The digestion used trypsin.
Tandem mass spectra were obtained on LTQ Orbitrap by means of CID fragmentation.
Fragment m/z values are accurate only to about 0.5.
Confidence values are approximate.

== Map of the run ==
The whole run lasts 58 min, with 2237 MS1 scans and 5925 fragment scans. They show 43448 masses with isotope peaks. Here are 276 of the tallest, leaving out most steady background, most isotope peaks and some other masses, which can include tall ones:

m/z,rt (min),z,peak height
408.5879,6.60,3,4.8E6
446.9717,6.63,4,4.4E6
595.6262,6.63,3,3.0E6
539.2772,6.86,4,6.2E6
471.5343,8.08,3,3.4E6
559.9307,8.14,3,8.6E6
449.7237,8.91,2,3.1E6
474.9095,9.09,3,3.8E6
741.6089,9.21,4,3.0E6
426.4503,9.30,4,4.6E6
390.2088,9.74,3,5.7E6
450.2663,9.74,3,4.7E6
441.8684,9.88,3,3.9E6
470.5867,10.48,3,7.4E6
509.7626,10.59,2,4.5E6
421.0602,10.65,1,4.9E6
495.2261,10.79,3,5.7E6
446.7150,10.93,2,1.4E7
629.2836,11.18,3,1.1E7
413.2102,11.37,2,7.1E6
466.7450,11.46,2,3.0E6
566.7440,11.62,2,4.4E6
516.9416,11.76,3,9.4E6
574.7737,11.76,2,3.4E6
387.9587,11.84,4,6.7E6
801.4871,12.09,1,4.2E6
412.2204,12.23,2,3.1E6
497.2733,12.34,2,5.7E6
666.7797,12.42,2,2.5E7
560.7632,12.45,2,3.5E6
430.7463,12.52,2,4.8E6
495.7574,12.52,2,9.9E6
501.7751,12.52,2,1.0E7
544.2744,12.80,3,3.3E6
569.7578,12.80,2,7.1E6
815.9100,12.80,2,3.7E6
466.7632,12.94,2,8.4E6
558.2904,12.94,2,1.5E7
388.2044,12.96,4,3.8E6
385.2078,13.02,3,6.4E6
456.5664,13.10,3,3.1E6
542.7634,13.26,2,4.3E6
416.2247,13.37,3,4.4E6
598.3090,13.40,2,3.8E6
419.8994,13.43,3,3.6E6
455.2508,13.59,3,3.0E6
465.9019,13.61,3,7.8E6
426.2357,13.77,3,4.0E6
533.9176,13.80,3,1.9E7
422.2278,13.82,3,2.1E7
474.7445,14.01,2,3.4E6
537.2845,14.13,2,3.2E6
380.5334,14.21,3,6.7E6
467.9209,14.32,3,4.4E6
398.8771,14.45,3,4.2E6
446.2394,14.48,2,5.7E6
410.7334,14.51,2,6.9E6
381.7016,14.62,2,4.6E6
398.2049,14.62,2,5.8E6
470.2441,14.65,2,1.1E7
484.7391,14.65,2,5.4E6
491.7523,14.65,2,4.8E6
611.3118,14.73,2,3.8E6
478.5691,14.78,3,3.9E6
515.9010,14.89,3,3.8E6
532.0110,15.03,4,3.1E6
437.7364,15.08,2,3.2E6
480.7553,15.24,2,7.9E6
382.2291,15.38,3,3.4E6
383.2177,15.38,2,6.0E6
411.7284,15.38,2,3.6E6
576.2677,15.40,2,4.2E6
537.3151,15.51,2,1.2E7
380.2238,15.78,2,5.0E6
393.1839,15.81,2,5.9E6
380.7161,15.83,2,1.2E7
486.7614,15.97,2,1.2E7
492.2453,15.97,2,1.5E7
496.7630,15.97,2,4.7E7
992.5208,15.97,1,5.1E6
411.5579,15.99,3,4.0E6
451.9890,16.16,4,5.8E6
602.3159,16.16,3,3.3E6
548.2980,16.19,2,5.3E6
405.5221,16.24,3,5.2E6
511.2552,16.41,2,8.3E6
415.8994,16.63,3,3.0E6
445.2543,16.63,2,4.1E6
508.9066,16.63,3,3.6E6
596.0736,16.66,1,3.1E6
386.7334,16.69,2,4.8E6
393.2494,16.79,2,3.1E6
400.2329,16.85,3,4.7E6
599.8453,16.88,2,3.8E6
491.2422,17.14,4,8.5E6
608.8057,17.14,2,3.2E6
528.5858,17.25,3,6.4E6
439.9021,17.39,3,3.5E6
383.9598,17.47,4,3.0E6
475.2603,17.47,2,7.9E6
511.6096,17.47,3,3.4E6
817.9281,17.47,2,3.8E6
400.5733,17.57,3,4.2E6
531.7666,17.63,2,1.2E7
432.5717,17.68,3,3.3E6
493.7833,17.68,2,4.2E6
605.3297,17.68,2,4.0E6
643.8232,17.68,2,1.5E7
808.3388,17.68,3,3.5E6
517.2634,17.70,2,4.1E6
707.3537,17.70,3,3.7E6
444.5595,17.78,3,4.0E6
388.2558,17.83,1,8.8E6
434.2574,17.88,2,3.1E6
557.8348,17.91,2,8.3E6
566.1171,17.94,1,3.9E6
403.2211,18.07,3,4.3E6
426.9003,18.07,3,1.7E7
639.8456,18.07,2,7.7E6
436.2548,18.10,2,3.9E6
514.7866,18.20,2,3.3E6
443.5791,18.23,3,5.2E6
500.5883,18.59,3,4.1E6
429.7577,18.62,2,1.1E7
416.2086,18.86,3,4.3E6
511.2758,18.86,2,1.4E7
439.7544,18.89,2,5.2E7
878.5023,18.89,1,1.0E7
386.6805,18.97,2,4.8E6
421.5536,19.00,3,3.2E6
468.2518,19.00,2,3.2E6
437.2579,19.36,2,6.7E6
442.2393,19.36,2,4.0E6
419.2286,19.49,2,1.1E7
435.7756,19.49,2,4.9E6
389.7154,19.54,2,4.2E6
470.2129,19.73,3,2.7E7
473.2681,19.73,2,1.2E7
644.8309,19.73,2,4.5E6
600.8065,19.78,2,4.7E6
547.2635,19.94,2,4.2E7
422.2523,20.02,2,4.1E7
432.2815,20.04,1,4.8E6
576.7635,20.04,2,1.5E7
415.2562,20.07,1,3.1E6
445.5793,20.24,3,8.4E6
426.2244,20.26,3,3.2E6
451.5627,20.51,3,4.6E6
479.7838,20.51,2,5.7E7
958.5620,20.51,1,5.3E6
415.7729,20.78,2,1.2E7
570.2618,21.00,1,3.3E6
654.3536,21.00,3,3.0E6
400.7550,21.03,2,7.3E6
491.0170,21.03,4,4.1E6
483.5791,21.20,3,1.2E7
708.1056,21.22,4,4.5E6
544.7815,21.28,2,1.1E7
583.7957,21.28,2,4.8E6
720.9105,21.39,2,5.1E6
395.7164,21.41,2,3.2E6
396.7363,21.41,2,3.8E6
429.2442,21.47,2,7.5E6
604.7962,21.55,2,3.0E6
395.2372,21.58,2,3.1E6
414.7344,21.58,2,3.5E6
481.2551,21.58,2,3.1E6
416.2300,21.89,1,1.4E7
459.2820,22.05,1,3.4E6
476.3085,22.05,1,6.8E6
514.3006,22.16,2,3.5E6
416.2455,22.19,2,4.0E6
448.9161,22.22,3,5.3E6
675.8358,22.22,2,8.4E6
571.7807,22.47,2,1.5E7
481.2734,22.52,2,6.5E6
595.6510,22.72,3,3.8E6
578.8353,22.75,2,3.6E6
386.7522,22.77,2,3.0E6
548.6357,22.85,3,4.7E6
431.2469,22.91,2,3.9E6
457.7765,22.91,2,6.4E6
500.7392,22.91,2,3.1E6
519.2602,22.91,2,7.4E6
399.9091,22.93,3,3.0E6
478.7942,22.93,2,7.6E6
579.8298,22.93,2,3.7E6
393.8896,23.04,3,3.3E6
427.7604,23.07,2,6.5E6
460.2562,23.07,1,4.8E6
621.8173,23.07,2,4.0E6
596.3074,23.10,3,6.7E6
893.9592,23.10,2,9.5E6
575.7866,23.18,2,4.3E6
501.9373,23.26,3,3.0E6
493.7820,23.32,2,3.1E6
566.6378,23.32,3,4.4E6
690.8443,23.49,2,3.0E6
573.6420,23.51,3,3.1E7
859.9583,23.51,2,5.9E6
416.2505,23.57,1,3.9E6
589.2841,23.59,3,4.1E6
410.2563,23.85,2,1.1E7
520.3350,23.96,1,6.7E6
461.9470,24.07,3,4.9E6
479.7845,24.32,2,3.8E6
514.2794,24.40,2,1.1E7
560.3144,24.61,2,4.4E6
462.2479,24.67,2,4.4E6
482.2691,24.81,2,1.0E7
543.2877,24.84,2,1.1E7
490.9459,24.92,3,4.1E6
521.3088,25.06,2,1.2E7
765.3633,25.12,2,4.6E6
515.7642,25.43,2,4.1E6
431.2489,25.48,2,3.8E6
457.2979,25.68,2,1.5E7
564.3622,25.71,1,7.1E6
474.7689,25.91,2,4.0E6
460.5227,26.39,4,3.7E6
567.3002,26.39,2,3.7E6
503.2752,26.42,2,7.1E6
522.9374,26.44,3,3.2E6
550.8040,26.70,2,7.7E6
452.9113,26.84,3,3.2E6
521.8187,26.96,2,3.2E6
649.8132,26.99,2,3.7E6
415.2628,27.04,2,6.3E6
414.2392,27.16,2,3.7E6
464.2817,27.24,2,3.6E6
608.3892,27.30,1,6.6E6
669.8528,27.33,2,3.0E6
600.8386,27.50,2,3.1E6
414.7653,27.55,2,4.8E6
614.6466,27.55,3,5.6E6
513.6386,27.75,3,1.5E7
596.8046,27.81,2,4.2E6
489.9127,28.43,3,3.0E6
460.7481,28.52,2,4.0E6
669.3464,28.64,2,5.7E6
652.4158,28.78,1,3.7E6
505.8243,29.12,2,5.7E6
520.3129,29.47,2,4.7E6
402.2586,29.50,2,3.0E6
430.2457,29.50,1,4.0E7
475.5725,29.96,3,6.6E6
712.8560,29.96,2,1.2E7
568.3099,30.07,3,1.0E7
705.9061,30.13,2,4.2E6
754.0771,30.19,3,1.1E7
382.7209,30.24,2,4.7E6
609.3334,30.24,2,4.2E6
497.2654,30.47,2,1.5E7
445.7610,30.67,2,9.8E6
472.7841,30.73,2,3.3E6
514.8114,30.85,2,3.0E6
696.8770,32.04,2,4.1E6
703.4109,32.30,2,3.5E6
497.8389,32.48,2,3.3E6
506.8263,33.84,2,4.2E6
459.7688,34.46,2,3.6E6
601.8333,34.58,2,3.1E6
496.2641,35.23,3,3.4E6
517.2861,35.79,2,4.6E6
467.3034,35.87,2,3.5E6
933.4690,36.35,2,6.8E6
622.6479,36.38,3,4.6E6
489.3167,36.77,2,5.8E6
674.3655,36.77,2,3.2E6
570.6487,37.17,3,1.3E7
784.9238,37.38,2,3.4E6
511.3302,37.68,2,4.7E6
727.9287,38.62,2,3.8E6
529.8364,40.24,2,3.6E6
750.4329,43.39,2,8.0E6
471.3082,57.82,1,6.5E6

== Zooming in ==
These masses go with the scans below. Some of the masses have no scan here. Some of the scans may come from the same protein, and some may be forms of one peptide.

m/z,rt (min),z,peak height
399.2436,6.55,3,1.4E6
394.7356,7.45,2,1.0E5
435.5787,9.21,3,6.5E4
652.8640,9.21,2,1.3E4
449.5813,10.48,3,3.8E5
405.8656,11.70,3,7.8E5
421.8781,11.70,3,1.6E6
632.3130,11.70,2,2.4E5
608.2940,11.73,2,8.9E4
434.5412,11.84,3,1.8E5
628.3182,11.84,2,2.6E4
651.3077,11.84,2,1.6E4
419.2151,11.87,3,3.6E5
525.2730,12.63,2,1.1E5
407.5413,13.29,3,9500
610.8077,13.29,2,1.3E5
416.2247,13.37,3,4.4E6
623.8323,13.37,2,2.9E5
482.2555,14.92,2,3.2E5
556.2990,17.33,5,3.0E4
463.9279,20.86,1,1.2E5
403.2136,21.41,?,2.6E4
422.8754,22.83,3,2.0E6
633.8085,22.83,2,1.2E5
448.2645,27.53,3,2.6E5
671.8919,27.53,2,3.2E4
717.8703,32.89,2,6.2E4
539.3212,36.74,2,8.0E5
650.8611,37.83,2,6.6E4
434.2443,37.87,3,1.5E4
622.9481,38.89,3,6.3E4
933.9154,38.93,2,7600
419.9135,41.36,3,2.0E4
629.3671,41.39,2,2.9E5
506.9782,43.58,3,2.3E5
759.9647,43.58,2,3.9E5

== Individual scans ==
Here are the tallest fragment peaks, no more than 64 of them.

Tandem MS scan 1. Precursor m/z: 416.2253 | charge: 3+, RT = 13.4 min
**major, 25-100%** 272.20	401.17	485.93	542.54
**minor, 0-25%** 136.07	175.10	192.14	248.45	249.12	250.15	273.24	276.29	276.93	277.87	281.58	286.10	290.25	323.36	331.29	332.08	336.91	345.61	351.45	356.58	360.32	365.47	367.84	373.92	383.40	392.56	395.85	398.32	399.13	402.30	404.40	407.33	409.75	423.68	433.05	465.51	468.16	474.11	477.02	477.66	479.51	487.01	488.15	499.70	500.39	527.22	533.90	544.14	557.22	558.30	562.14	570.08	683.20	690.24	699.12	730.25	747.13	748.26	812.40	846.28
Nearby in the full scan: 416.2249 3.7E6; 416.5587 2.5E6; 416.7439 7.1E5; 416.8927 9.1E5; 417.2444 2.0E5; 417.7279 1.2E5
Possible sequences:
* YLREQGVEPR (very high)
Peaks accounted for: 485.93 y8^2, 401.17 y3, 272.20 y2, 542.54 y9^2, 488.15 b8^2, 557.22 y5, 249.12 a2, 136.07 Y immonium, 276.93 b2, 690.24 b5, 479.51 b8-H2O^2 or b8-NH3^2, 345.61 b5^2, 747.13 b6, 562.14 b4, 433.05 b3, 402.30 y3 isotope, 423.68 b7^2, 846.28 b7, 544.14 b4-H2O, 558.30 y5 isotope, 748.26 b6 isotope, 175.10 y1

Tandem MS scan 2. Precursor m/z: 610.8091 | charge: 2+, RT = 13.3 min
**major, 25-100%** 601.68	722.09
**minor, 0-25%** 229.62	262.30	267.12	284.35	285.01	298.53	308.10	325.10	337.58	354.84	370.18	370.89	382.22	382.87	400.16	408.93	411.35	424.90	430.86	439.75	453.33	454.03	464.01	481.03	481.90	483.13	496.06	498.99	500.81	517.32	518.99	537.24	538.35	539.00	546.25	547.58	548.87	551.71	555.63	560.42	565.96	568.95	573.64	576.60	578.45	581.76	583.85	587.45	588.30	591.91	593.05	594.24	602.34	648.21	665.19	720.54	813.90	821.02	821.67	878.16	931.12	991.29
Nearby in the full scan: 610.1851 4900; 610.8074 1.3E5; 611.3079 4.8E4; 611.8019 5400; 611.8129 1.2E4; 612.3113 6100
Possible sequences:
* QTIGVGAGQM(ox)SR (very high)
Peaks accounted for: 601.68 precursor-H2O^2, 722.09 y7, 878.16 y9, 481.90 b5-NH3, 382.87 b4-NH3, 481.03 b5-H2O, 665.19 y6, 991.29 y10, 496.06 y10^2, 539.00 b6-NH3, 498.99 b5, 408.93 y3, 325.10 b3-H2O

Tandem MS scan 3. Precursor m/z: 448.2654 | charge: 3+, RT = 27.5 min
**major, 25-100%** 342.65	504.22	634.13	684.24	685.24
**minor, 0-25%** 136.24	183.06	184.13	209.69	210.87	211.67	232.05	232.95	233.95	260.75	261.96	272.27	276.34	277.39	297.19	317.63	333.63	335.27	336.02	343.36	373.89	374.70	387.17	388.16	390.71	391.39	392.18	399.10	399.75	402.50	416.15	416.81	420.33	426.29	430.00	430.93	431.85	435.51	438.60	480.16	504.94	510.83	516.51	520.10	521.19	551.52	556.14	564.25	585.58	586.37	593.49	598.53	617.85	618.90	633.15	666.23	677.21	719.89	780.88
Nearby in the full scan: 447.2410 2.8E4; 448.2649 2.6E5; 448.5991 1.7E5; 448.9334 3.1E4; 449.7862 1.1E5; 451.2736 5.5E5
Possible sequences:
* DGYIPLPAKVAAK (high)
Peaks accounted for: 684.24 y7, 504.22 y10^2, 342.65 y7^2, 685.24 y7 isotope, 585.58 y11^2, 336.02 b3, 388.16 y4, 516.51 y5

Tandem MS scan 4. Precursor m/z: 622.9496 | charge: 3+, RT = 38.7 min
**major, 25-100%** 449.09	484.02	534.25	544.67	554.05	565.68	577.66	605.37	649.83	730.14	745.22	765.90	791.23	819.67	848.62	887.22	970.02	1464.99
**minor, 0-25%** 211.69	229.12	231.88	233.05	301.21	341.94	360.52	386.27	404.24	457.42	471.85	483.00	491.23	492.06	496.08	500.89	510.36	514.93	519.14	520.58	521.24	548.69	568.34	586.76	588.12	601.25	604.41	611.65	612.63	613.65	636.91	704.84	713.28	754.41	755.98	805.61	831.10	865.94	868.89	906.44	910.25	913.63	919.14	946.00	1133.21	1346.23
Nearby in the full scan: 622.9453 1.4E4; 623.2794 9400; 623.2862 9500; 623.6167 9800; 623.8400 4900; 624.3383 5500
Possible sequences:
* NNMVEAAAEASEELM(ox)NK (very high)
Peaks accounted for: 544.67 b11^2, 730.14 b7 or b14^2, 819.67 y15^2, 588.12 b5, 754.41 y14^2, 704.84 y13^2, 341.94 b3-H2O, 521.24 y4, 229.12 b2

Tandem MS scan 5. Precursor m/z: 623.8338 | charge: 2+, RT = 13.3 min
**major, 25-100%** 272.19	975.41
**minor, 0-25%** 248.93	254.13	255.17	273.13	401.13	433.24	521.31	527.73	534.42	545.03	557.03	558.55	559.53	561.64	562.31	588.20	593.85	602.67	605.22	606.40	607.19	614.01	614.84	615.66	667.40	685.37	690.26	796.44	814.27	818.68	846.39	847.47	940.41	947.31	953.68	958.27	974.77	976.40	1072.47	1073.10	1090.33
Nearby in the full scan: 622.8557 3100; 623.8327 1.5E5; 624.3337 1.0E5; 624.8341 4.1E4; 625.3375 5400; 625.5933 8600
The same neutral mass as scan 1, at another charge and at about the same time. Shared peaks include that scan's b3, b7 and y2.
Possible sequences:
* YLREQGVEPR (very high)
Peaks accounted for: 975.41 b8, 272.19 y2, 976.40 b8 isotope, 947.31 a8, 614.84 precursor-H2O^2, 846.39 b7, 814.27 y7, 685.37 y6, 958.27 b8-NH3, 254.13 y2-H2O, 433.24 b3, 847.47 b7 isotope

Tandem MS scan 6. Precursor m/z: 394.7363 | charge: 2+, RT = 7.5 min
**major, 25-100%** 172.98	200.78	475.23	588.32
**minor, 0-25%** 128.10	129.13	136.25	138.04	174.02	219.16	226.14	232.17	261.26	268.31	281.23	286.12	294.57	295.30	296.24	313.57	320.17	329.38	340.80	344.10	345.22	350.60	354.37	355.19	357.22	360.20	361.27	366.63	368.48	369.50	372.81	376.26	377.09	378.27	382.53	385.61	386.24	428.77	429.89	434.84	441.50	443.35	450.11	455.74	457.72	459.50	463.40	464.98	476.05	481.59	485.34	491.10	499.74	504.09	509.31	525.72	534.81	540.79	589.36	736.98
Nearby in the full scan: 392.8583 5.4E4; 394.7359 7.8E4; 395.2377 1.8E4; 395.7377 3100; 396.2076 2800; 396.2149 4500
Possible sequences:
* TVIDKGR (moderate)
Peaks accounted for: 588.32 y5, 172.98 a2, 475.23 y4, 294.57 y5^2, 360.20 y3, 589.36 y5 isotope, 232.17 y2, 361.27 y3 isotope, 476.05 y4 isotope

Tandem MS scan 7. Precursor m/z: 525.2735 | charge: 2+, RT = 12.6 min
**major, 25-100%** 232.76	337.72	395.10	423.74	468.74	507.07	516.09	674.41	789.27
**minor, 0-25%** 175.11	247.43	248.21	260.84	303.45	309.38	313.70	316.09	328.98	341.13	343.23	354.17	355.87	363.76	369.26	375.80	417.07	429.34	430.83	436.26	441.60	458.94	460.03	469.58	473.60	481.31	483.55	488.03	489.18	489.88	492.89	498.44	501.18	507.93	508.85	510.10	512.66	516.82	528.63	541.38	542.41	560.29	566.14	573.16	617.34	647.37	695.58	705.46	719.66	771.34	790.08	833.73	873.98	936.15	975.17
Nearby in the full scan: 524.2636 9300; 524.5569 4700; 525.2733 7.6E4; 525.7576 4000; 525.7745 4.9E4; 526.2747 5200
Possible sequences:
* LFDGGEQKR (very high)
Peaks accounted for: 789.27 y7, 468.74 y8^2, 395.10 y7^2, 674.41 y6, 337.72 y6^2, 516.09 precursor-H2O^2, 617.34 y5, 309.38 y5^2, 560.29 y4, 175.11 y1, 771.34 y7-H2O, 790.08 y7 isotope

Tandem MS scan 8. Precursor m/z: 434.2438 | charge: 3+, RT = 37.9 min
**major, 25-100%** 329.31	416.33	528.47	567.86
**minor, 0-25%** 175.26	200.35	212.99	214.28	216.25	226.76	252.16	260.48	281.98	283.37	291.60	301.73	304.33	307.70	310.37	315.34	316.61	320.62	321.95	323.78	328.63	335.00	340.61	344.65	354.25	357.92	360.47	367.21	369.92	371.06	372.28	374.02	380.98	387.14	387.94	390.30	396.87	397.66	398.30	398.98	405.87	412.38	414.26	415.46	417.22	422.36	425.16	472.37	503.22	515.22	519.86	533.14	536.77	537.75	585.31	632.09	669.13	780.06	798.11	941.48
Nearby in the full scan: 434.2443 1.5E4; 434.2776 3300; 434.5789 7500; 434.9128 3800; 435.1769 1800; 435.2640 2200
Possible sequences:
* LIDLLTEAQER (very high)
Peaks accounted for: 367.21 y6^2, 503.22 y4, 669.13 b6, 335.00 b6^2, 537.75 y9^2, 585.31 y10-H2O^2, 632.09 y5, 316.61 y5^2

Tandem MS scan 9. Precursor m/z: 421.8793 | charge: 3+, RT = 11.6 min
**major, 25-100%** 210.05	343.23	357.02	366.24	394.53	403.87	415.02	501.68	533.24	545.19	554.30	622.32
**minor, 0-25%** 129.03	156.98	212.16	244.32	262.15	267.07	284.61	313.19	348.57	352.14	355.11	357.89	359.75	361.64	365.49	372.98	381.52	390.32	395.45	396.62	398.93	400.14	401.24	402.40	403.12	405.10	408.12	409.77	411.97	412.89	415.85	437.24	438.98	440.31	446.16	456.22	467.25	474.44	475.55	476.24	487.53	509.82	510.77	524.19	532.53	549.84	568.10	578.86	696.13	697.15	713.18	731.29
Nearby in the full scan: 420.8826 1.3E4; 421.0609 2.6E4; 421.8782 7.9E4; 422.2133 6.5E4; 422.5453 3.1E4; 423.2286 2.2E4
Possible sequences:
* GVRPGTYC(cam)EPK (very high)
Peaks accounted for: 554.30 y9^2, 533.24 y4, 501.68 b9-H2O^2, 366.24 b7^2, 437.24 b8-H2O^2, 348.57 y5^2, 568.10 b6, 696.13 y5, 467.25 b5, 372.98 y3, 284.61 b6^2, 476.24 y8^2, 313.19 b3, 403.12 y10^3, 129.03 a2 or y1-H2O, 355.11 y3-H2O, 267.07 y4^2, 510.77 b9^2, 446.16 b8^2, 731.29 b7, 697.15 y5 isotope, 156.98 b2

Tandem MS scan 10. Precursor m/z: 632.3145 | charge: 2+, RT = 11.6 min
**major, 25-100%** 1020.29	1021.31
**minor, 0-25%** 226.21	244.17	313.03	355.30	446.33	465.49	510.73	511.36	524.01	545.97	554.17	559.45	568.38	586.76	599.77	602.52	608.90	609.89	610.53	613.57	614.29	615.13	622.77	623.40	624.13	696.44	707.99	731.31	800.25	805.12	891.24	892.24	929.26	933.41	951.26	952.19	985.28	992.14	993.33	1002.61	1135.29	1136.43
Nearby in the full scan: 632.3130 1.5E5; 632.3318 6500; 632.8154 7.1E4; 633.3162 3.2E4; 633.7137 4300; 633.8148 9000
The same neutral mass as scan 9, in a different charge state and at about the same time. Recurring here: that scan's b3, b7 and y9^2.
Possible sequences:
* GVRPGTYC(cam)EPK (very high)
Peaks accounted for: 1020.29 b9, 1021.31 b9 isotope, 951.26 y8, 244.17 y2, 623.40 precursor-H2O^2, 952.19 y8 isotope, 891.24 b8, 313.03 b3, 731.31 b7, 554.17 y9^2, 892.24 b8 isotope

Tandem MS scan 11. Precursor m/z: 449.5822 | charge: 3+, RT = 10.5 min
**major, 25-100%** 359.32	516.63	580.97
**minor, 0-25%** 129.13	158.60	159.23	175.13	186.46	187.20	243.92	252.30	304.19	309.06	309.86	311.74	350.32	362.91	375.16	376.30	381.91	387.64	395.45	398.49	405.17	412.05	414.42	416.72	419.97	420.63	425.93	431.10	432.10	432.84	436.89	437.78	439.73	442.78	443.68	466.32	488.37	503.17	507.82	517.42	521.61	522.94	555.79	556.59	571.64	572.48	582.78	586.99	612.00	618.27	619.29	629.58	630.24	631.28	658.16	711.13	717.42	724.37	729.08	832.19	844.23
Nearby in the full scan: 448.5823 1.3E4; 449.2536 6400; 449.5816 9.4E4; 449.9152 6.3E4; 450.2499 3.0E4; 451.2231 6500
Possible sequences:
* SVKTVDVDKAER (very high)
Peaks accounted for: 580.97 y10^2, 359.32 y6^2, 516.63 y9^2, 630.24 b6 or y11^2, 387.64 y10^3, 375.16 y3, 503.17 y4, 350.32 y6-H2O^2, 618.27 y5, 466.32 y8^2, 416.72 y7^2, 175.13 y1, 717.42 y6, 304.19 y2, 376.30 y3 isotope, 619.29 y5 isotope

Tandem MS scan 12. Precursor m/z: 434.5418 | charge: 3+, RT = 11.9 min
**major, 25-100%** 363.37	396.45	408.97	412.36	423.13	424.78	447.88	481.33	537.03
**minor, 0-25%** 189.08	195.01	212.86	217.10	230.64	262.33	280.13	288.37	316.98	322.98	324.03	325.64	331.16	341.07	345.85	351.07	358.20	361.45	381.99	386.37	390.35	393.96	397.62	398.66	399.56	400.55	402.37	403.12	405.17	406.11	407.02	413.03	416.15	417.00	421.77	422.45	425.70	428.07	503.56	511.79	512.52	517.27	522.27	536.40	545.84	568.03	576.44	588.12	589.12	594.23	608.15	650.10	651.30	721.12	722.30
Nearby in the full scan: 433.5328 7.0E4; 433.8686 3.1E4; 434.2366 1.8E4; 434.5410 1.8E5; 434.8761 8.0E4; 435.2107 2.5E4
Possible sequences:
* NPEGLTDDERR (very high)
Peaks accounted for: 396.45 y6^2, 481.33 y8^2, 545.84 y9^2, 421.77 b8^2, 288.37 y4^2, 594.23 y10^2 or b6-H2O, 331.16 y2, 341.07 b3, 345.85 y5^2

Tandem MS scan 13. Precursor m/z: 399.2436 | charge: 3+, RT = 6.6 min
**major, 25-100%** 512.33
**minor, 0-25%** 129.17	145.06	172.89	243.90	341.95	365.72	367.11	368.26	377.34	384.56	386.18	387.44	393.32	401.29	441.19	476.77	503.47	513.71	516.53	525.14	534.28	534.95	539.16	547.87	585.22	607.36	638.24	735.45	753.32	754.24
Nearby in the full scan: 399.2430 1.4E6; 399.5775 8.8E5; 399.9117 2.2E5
Possible sequences:
* TAAAKPAAKPAAK (high)
Peaks accounted for: 512.33 y11^2, 476.77 y10^2, 341.95 b8^2 or y11^3, 172.89 b2, 547.87 y12^2, 145.06 y3^2 or a2, 753.32 y8, 365.72 y12^3, 441.19 y9^2, 386.18 y4, 393.32 precursor-H2O^3, 754.24 y8 isotope, 525.14 b12^2, 585.22 y6

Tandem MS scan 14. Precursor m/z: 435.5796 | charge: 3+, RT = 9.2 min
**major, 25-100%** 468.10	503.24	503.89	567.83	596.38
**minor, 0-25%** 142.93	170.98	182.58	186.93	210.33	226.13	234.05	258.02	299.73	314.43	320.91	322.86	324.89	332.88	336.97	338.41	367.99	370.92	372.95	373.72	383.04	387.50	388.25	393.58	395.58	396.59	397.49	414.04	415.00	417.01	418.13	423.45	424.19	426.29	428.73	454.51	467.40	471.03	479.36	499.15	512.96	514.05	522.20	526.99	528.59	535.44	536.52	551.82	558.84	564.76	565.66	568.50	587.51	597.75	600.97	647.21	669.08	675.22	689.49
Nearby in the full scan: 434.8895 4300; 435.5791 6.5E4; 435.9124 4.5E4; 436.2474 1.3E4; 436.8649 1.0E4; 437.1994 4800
Possible sequences:
* LGEAAAQPHRVR (very high)
Peaks accounted for: 596.38 y11^2, 567.83 y10^2, 503.24 y9^2, 468.10 y8^2, 372.95 y10-H2O^3, 370.92 b4, 558.84 y10-H2O^2, 396.59 y6^2, 170.98 b2, 142.93 a2

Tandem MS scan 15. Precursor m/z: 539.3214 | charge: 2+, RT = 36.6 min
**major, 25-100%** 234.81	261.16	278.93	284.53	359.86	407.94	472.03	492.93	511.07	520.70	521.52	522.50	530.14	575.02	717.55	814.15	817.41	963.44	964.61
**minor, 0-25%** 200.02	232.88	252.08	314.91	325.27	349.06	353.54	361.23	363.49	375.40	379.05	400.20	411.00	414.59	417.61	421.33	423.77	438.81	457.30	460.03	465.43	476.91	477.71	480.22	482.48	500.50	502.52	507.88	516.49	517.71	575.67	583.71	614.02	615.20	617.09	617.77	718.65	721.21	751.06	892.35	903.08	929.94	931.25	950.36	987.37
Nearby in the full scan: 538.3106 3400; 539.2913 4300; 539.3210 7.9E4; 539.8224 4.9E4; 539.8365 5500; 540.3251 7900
Possible sequences:
* IFVTDTILR (moderate)
Peaks accounted for: 817.41 y7, 359.86 y6^2, 530.14 precursor-H2O^2, 261.16 b2, 964.61 y8

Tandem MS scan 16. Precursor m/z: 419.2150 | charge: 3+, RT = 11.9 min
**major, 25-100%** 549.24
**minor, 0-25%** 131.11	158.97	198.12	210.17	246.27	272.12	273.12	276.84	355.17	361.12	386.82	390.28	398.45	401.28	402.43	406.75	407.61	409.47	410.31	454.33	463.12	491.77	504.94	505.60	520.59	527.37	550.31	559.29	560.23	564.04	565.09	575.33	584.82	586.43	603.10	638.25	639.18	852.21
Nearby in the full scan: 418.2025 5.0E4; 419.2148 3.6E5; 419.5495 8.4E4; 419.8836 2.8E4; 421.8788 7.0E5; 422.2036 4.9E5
Possible sequences:
* SAGN(deam)EPIPKDAR (very high)
Peaks accounted for: 549.24 y10^2, 246.27 y2, 158.97 b2, 584.82 y11^2, 131.11 a2

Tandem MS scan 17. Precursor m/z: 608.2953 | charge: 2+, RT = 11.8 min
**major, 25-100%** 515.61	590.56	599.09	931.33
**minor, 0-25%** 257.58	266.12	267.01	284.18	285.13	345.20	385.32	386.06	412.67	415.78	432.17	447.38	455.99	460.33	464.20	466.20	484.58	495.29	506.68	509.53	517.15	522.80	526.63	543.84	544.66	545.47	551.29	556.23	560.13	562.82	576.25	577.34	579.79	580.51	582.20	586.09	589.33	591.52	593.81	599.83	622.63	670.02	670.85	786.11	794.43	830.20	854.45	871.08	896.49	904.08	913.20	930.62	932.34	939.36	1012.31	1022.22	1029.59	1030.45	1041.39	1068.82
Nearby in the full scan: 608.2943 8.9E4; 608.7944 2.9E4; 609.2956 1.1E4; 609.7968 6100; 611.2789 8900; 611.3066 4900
Possible sequences:
* NAVTC(cam)GSIEHK (very high)
Peaks accounted for: 931.33 y8, 599.09 precursor-H2O^2, 515.61 y9^2, 830.20 y7, 285.13 b3, 1030.45 y9, 551.29 y10^2, 386.06 b4, 1012.31 y9-H2O, 266.12 y2-H2O, 586.09 b6-NH3, 284.18 y2

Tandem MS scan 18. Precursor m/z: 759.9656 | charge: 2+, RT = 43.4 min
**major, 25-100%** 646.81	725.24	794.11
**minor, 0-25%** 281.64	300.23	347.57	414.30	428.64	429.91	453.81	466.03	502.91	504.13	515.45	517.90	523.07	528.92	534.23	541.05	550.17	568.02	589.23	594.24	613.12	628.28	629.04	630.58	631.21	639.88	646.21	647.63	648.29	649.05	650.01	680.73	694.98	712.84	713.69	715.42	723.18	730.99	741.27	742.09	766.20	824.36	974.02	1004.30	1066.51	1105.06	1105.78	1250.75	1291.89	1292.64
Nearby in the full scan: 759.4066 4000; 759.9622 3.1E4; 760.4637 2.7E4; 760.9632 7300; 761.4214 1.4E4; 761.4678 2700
Possible sequences:
* LIPEEIVPITPLGK (very high)
Peaks accounted for: 646.81 y12^2, 794.11 b7, 725.24 y7, 824.36 y8, 589.23 y11-H2O^2, 628.28 y6, 1004.30 b9, 1066.51 y10

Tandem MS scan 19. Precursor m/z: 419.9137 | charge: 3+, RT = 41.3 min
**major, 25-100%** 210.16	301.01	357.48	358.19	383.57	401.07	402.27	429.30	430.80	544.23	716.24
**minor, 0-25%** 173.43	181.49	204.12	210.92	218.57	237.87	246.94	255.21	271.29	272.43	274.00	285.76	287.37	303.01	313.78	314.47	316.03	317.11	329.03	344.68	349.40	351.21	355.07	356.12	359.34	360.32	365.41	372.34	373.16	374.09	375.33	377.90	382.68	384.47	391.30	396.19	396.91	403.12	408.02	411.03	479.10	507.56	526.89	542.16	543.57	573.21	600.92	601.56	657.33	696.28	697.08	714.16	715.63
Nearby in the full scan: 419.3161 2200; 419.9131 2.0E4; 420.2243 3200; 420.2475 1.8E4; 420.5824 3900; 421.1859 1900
Possible sequences:
* FVALLGDLQGPK (very high)
Peaks accounted for: 301.01 y3, 716.24 b7, 544.23 b5, 357.48 y7^2, 429.30 y4, 657.33 y6, 329.03 y6^2, 714.16 y7, 479.10 b9^2, 542.16 y5, 507.56 b10^2, 696.28 y7-H2O, 246.94 b2

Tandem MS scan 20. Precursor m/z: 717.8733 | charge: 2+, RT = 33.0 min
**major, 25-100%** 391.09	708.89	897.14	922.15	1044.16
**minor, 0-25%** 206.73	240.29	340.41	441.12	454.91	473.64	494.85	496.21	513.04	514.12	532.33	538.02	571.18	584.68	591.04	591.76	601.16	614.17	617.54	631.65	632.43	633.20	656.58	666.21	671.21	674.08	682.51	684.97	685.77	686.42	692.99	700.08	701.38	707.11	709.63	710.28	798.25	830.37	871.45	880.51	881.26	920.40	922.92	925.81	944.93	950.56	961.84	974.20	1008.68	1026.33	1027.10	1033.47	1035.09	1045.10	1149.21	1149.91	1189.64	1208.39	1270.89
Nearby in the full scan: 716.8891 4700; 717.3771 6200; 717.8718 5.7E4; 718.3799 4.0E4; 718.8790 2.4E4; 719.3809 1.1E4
Possible sequences:
* ATLNLPDTAFPM(ox)K (very high)
Peaks accounted for: 922.15 y8, 1044.16 b10, 708.89 precursor-H2O^2, 391.09 y3, 897.14 b9, 692.99 y6-NH3, 513.04 b5, 1035.09 y9, 538.02 y4, 1026.33 b10-H2O, 494.85 b5-H2O, 631.65 y11^2, 1149.21 y10, 1045.10 b10 isotope, 496.21 b5-NH3, 710.28 y6, 798.25 a8, 707.11 b7-H2O, 514.12 b5 isotope, 591.04 y5-H2O

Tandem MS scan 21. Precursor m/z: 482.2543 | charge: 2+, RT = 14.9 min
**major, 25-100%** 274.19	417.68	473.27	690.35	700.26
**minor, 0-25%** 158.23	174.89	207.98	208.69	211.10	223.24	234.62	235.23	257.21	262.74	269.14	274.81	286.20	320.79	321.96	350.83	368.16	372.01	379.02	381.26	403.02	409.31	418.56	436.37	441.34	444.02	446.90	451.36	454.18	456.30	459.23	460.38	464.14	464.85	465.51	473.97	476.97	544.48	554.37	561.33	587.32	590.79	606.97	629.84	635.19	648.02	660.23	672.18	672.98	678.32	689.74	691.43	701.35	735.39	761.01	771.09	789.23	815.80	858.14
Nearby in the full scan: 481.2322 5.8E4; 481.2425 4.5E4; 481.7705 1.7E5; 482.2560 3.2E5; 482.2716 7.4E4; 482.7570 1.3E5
Possible sequences:
* ERAGFEVR (high)
Peaks accounted for: 690.35 b6, 274.19 y2, 473.27 precursor-H2O^2, 417.68 y7^2, 789.23 b7, 678.32 y6, 672.18 b6-H2O, 174.89 y1, 286.20 b2, 561.33 b5, 257.21 y2-NH3, 672.98 b6-H2O isotope, 269.14 b2-NH3, 691.43 b6 isotope

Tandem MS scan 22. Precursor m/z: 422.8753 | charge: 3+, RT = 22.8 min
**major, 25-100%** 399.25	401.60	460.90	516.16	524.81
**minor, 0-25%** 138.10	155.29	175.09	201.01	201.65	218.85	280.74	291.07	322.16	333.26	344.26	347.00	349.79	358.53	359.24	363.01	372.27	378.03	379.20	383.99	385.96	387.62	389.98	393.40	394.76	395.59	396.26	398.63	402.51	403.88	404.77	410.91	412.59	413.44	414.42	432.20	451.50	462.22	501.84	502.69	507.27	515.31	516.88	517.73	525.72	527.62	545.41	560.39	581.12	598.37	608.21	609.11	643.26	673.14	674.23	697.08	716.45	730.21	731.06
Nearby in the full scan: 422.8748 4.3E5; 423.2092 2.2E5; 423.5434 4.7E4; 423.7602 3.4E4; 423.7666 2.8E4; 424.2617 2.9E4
Possible sequences:
* SMQGFGVHTFR (very high)
Peaks accounted for: 524.81 y9^2, 460.90 y8^2, 218.85 b2, 358.53 y6^2, 432.20 y7^2, 347.00 b3, 201.01 b2-H2O, 175.09 y1, 716.45 y6

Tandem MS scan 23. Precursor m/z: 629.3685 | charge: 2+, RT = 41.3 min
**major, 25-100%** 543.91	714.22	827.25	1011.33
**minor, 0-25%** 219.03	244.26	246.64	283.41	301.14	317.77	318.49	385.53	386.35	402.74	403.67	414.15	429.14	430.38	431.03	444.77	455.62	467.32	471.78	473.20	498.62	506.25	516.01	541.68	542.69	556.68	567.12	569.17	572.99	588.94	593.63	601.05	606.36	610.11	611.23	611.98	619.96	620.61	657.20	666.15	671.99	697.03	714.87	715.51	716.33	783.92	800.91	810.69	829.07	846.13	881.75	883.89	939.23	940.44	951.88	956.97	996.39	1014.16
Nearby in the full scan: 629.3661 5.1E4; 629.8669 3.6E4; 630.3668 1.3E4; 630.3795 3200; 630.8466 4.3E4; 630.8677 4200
Same neutral mass as scan 19, at another charge and at about the same time. Shared peaks include scan 19's b5, y3, y4, y6 and y7.
Possible sequences:
* FVALLGDLQGPK (very high)
Peaks accounted for: 714.22 y7, 543.91 b5, 827.25 y8, 1011.33 y10, 431.03 b4, 516.01 a5, 940.44 y9, 317.77 b3, 601.05 b6, 301.14 y3, 506.25 y10^2, 657.20 y6, 1014.16 b10, 829.07 b8, 429.14 y4, 219.03 a2, 697.03 y7-NH3, 939.23 b9-H2O

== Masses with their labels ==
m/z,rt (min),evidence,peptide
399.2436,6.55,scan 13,TAAAKPAAKPAAK
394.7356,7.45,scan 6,TVIDKGR (uncertain)
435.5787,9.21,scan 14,LGEAAAQPHRVR
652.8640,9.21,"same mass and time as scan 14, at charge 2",LGEAAAQPHRVR
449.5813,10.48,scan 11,SVKTVDVDKAER
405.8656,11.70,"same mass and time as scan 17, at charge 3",NAVTC(cam)GSIEHK
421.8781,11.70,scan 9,GVRPGTYC(cam)EPK
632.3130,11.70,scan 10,GVRPGTYC(cam)EPK
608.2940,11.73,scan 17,NAVTC(cam)GSIEHK
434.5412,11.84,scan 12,NPEGLTDDERR
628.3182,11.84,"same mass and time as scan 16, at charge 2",SAGN(deam)EPIPKDAR
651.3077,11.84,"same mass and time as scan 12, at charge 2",NPEGLTDDERR
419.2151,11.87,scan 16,SAGN(deam)EPIPKDAR
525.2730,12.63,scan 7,LFDGGEQKR
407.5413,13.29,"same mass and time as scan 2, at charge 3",QTIGVGAGQM(ox)SR
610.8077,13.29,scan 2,QTIGVGAGQM(ox)SR
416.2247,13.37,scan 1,YLREQGVEPR
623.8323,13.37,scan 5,YLREQGVEPR
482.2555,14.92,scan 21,ERAGFEVR
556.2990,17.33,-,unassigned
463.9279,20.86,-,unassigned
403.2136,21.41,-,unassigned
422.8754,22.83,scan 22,SMQGFGVHTFR
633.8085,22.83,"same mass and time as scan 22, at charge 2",SMQGFGVHTFR
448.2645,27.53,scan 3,DGYIPLPAKVAAK
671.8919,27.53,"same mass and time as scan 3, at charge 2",DGYIPLPAKVAAK
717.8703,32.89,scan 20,ATLNLPDTAFPM(ox)K
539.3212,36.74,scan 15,IFVTDTILR (uncertain)
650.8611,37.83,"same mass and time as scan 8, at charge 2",LIDLLTEAQER
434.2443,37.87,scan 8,LIDLLTEAQER
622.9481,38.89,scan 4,NNMVEAAAEASEELM(ox)NK
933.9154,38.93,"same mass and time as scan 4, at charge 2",NNMVEAAAEASEELM(ox)NK
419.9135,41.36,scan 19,FVALLGDLQGPK
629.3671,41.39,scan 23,FVALLGDLQGPK
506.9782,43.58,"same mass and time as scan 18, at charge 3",LIPEEIVPITPLGK
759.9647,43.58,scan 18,LIPEEIVPITPLGK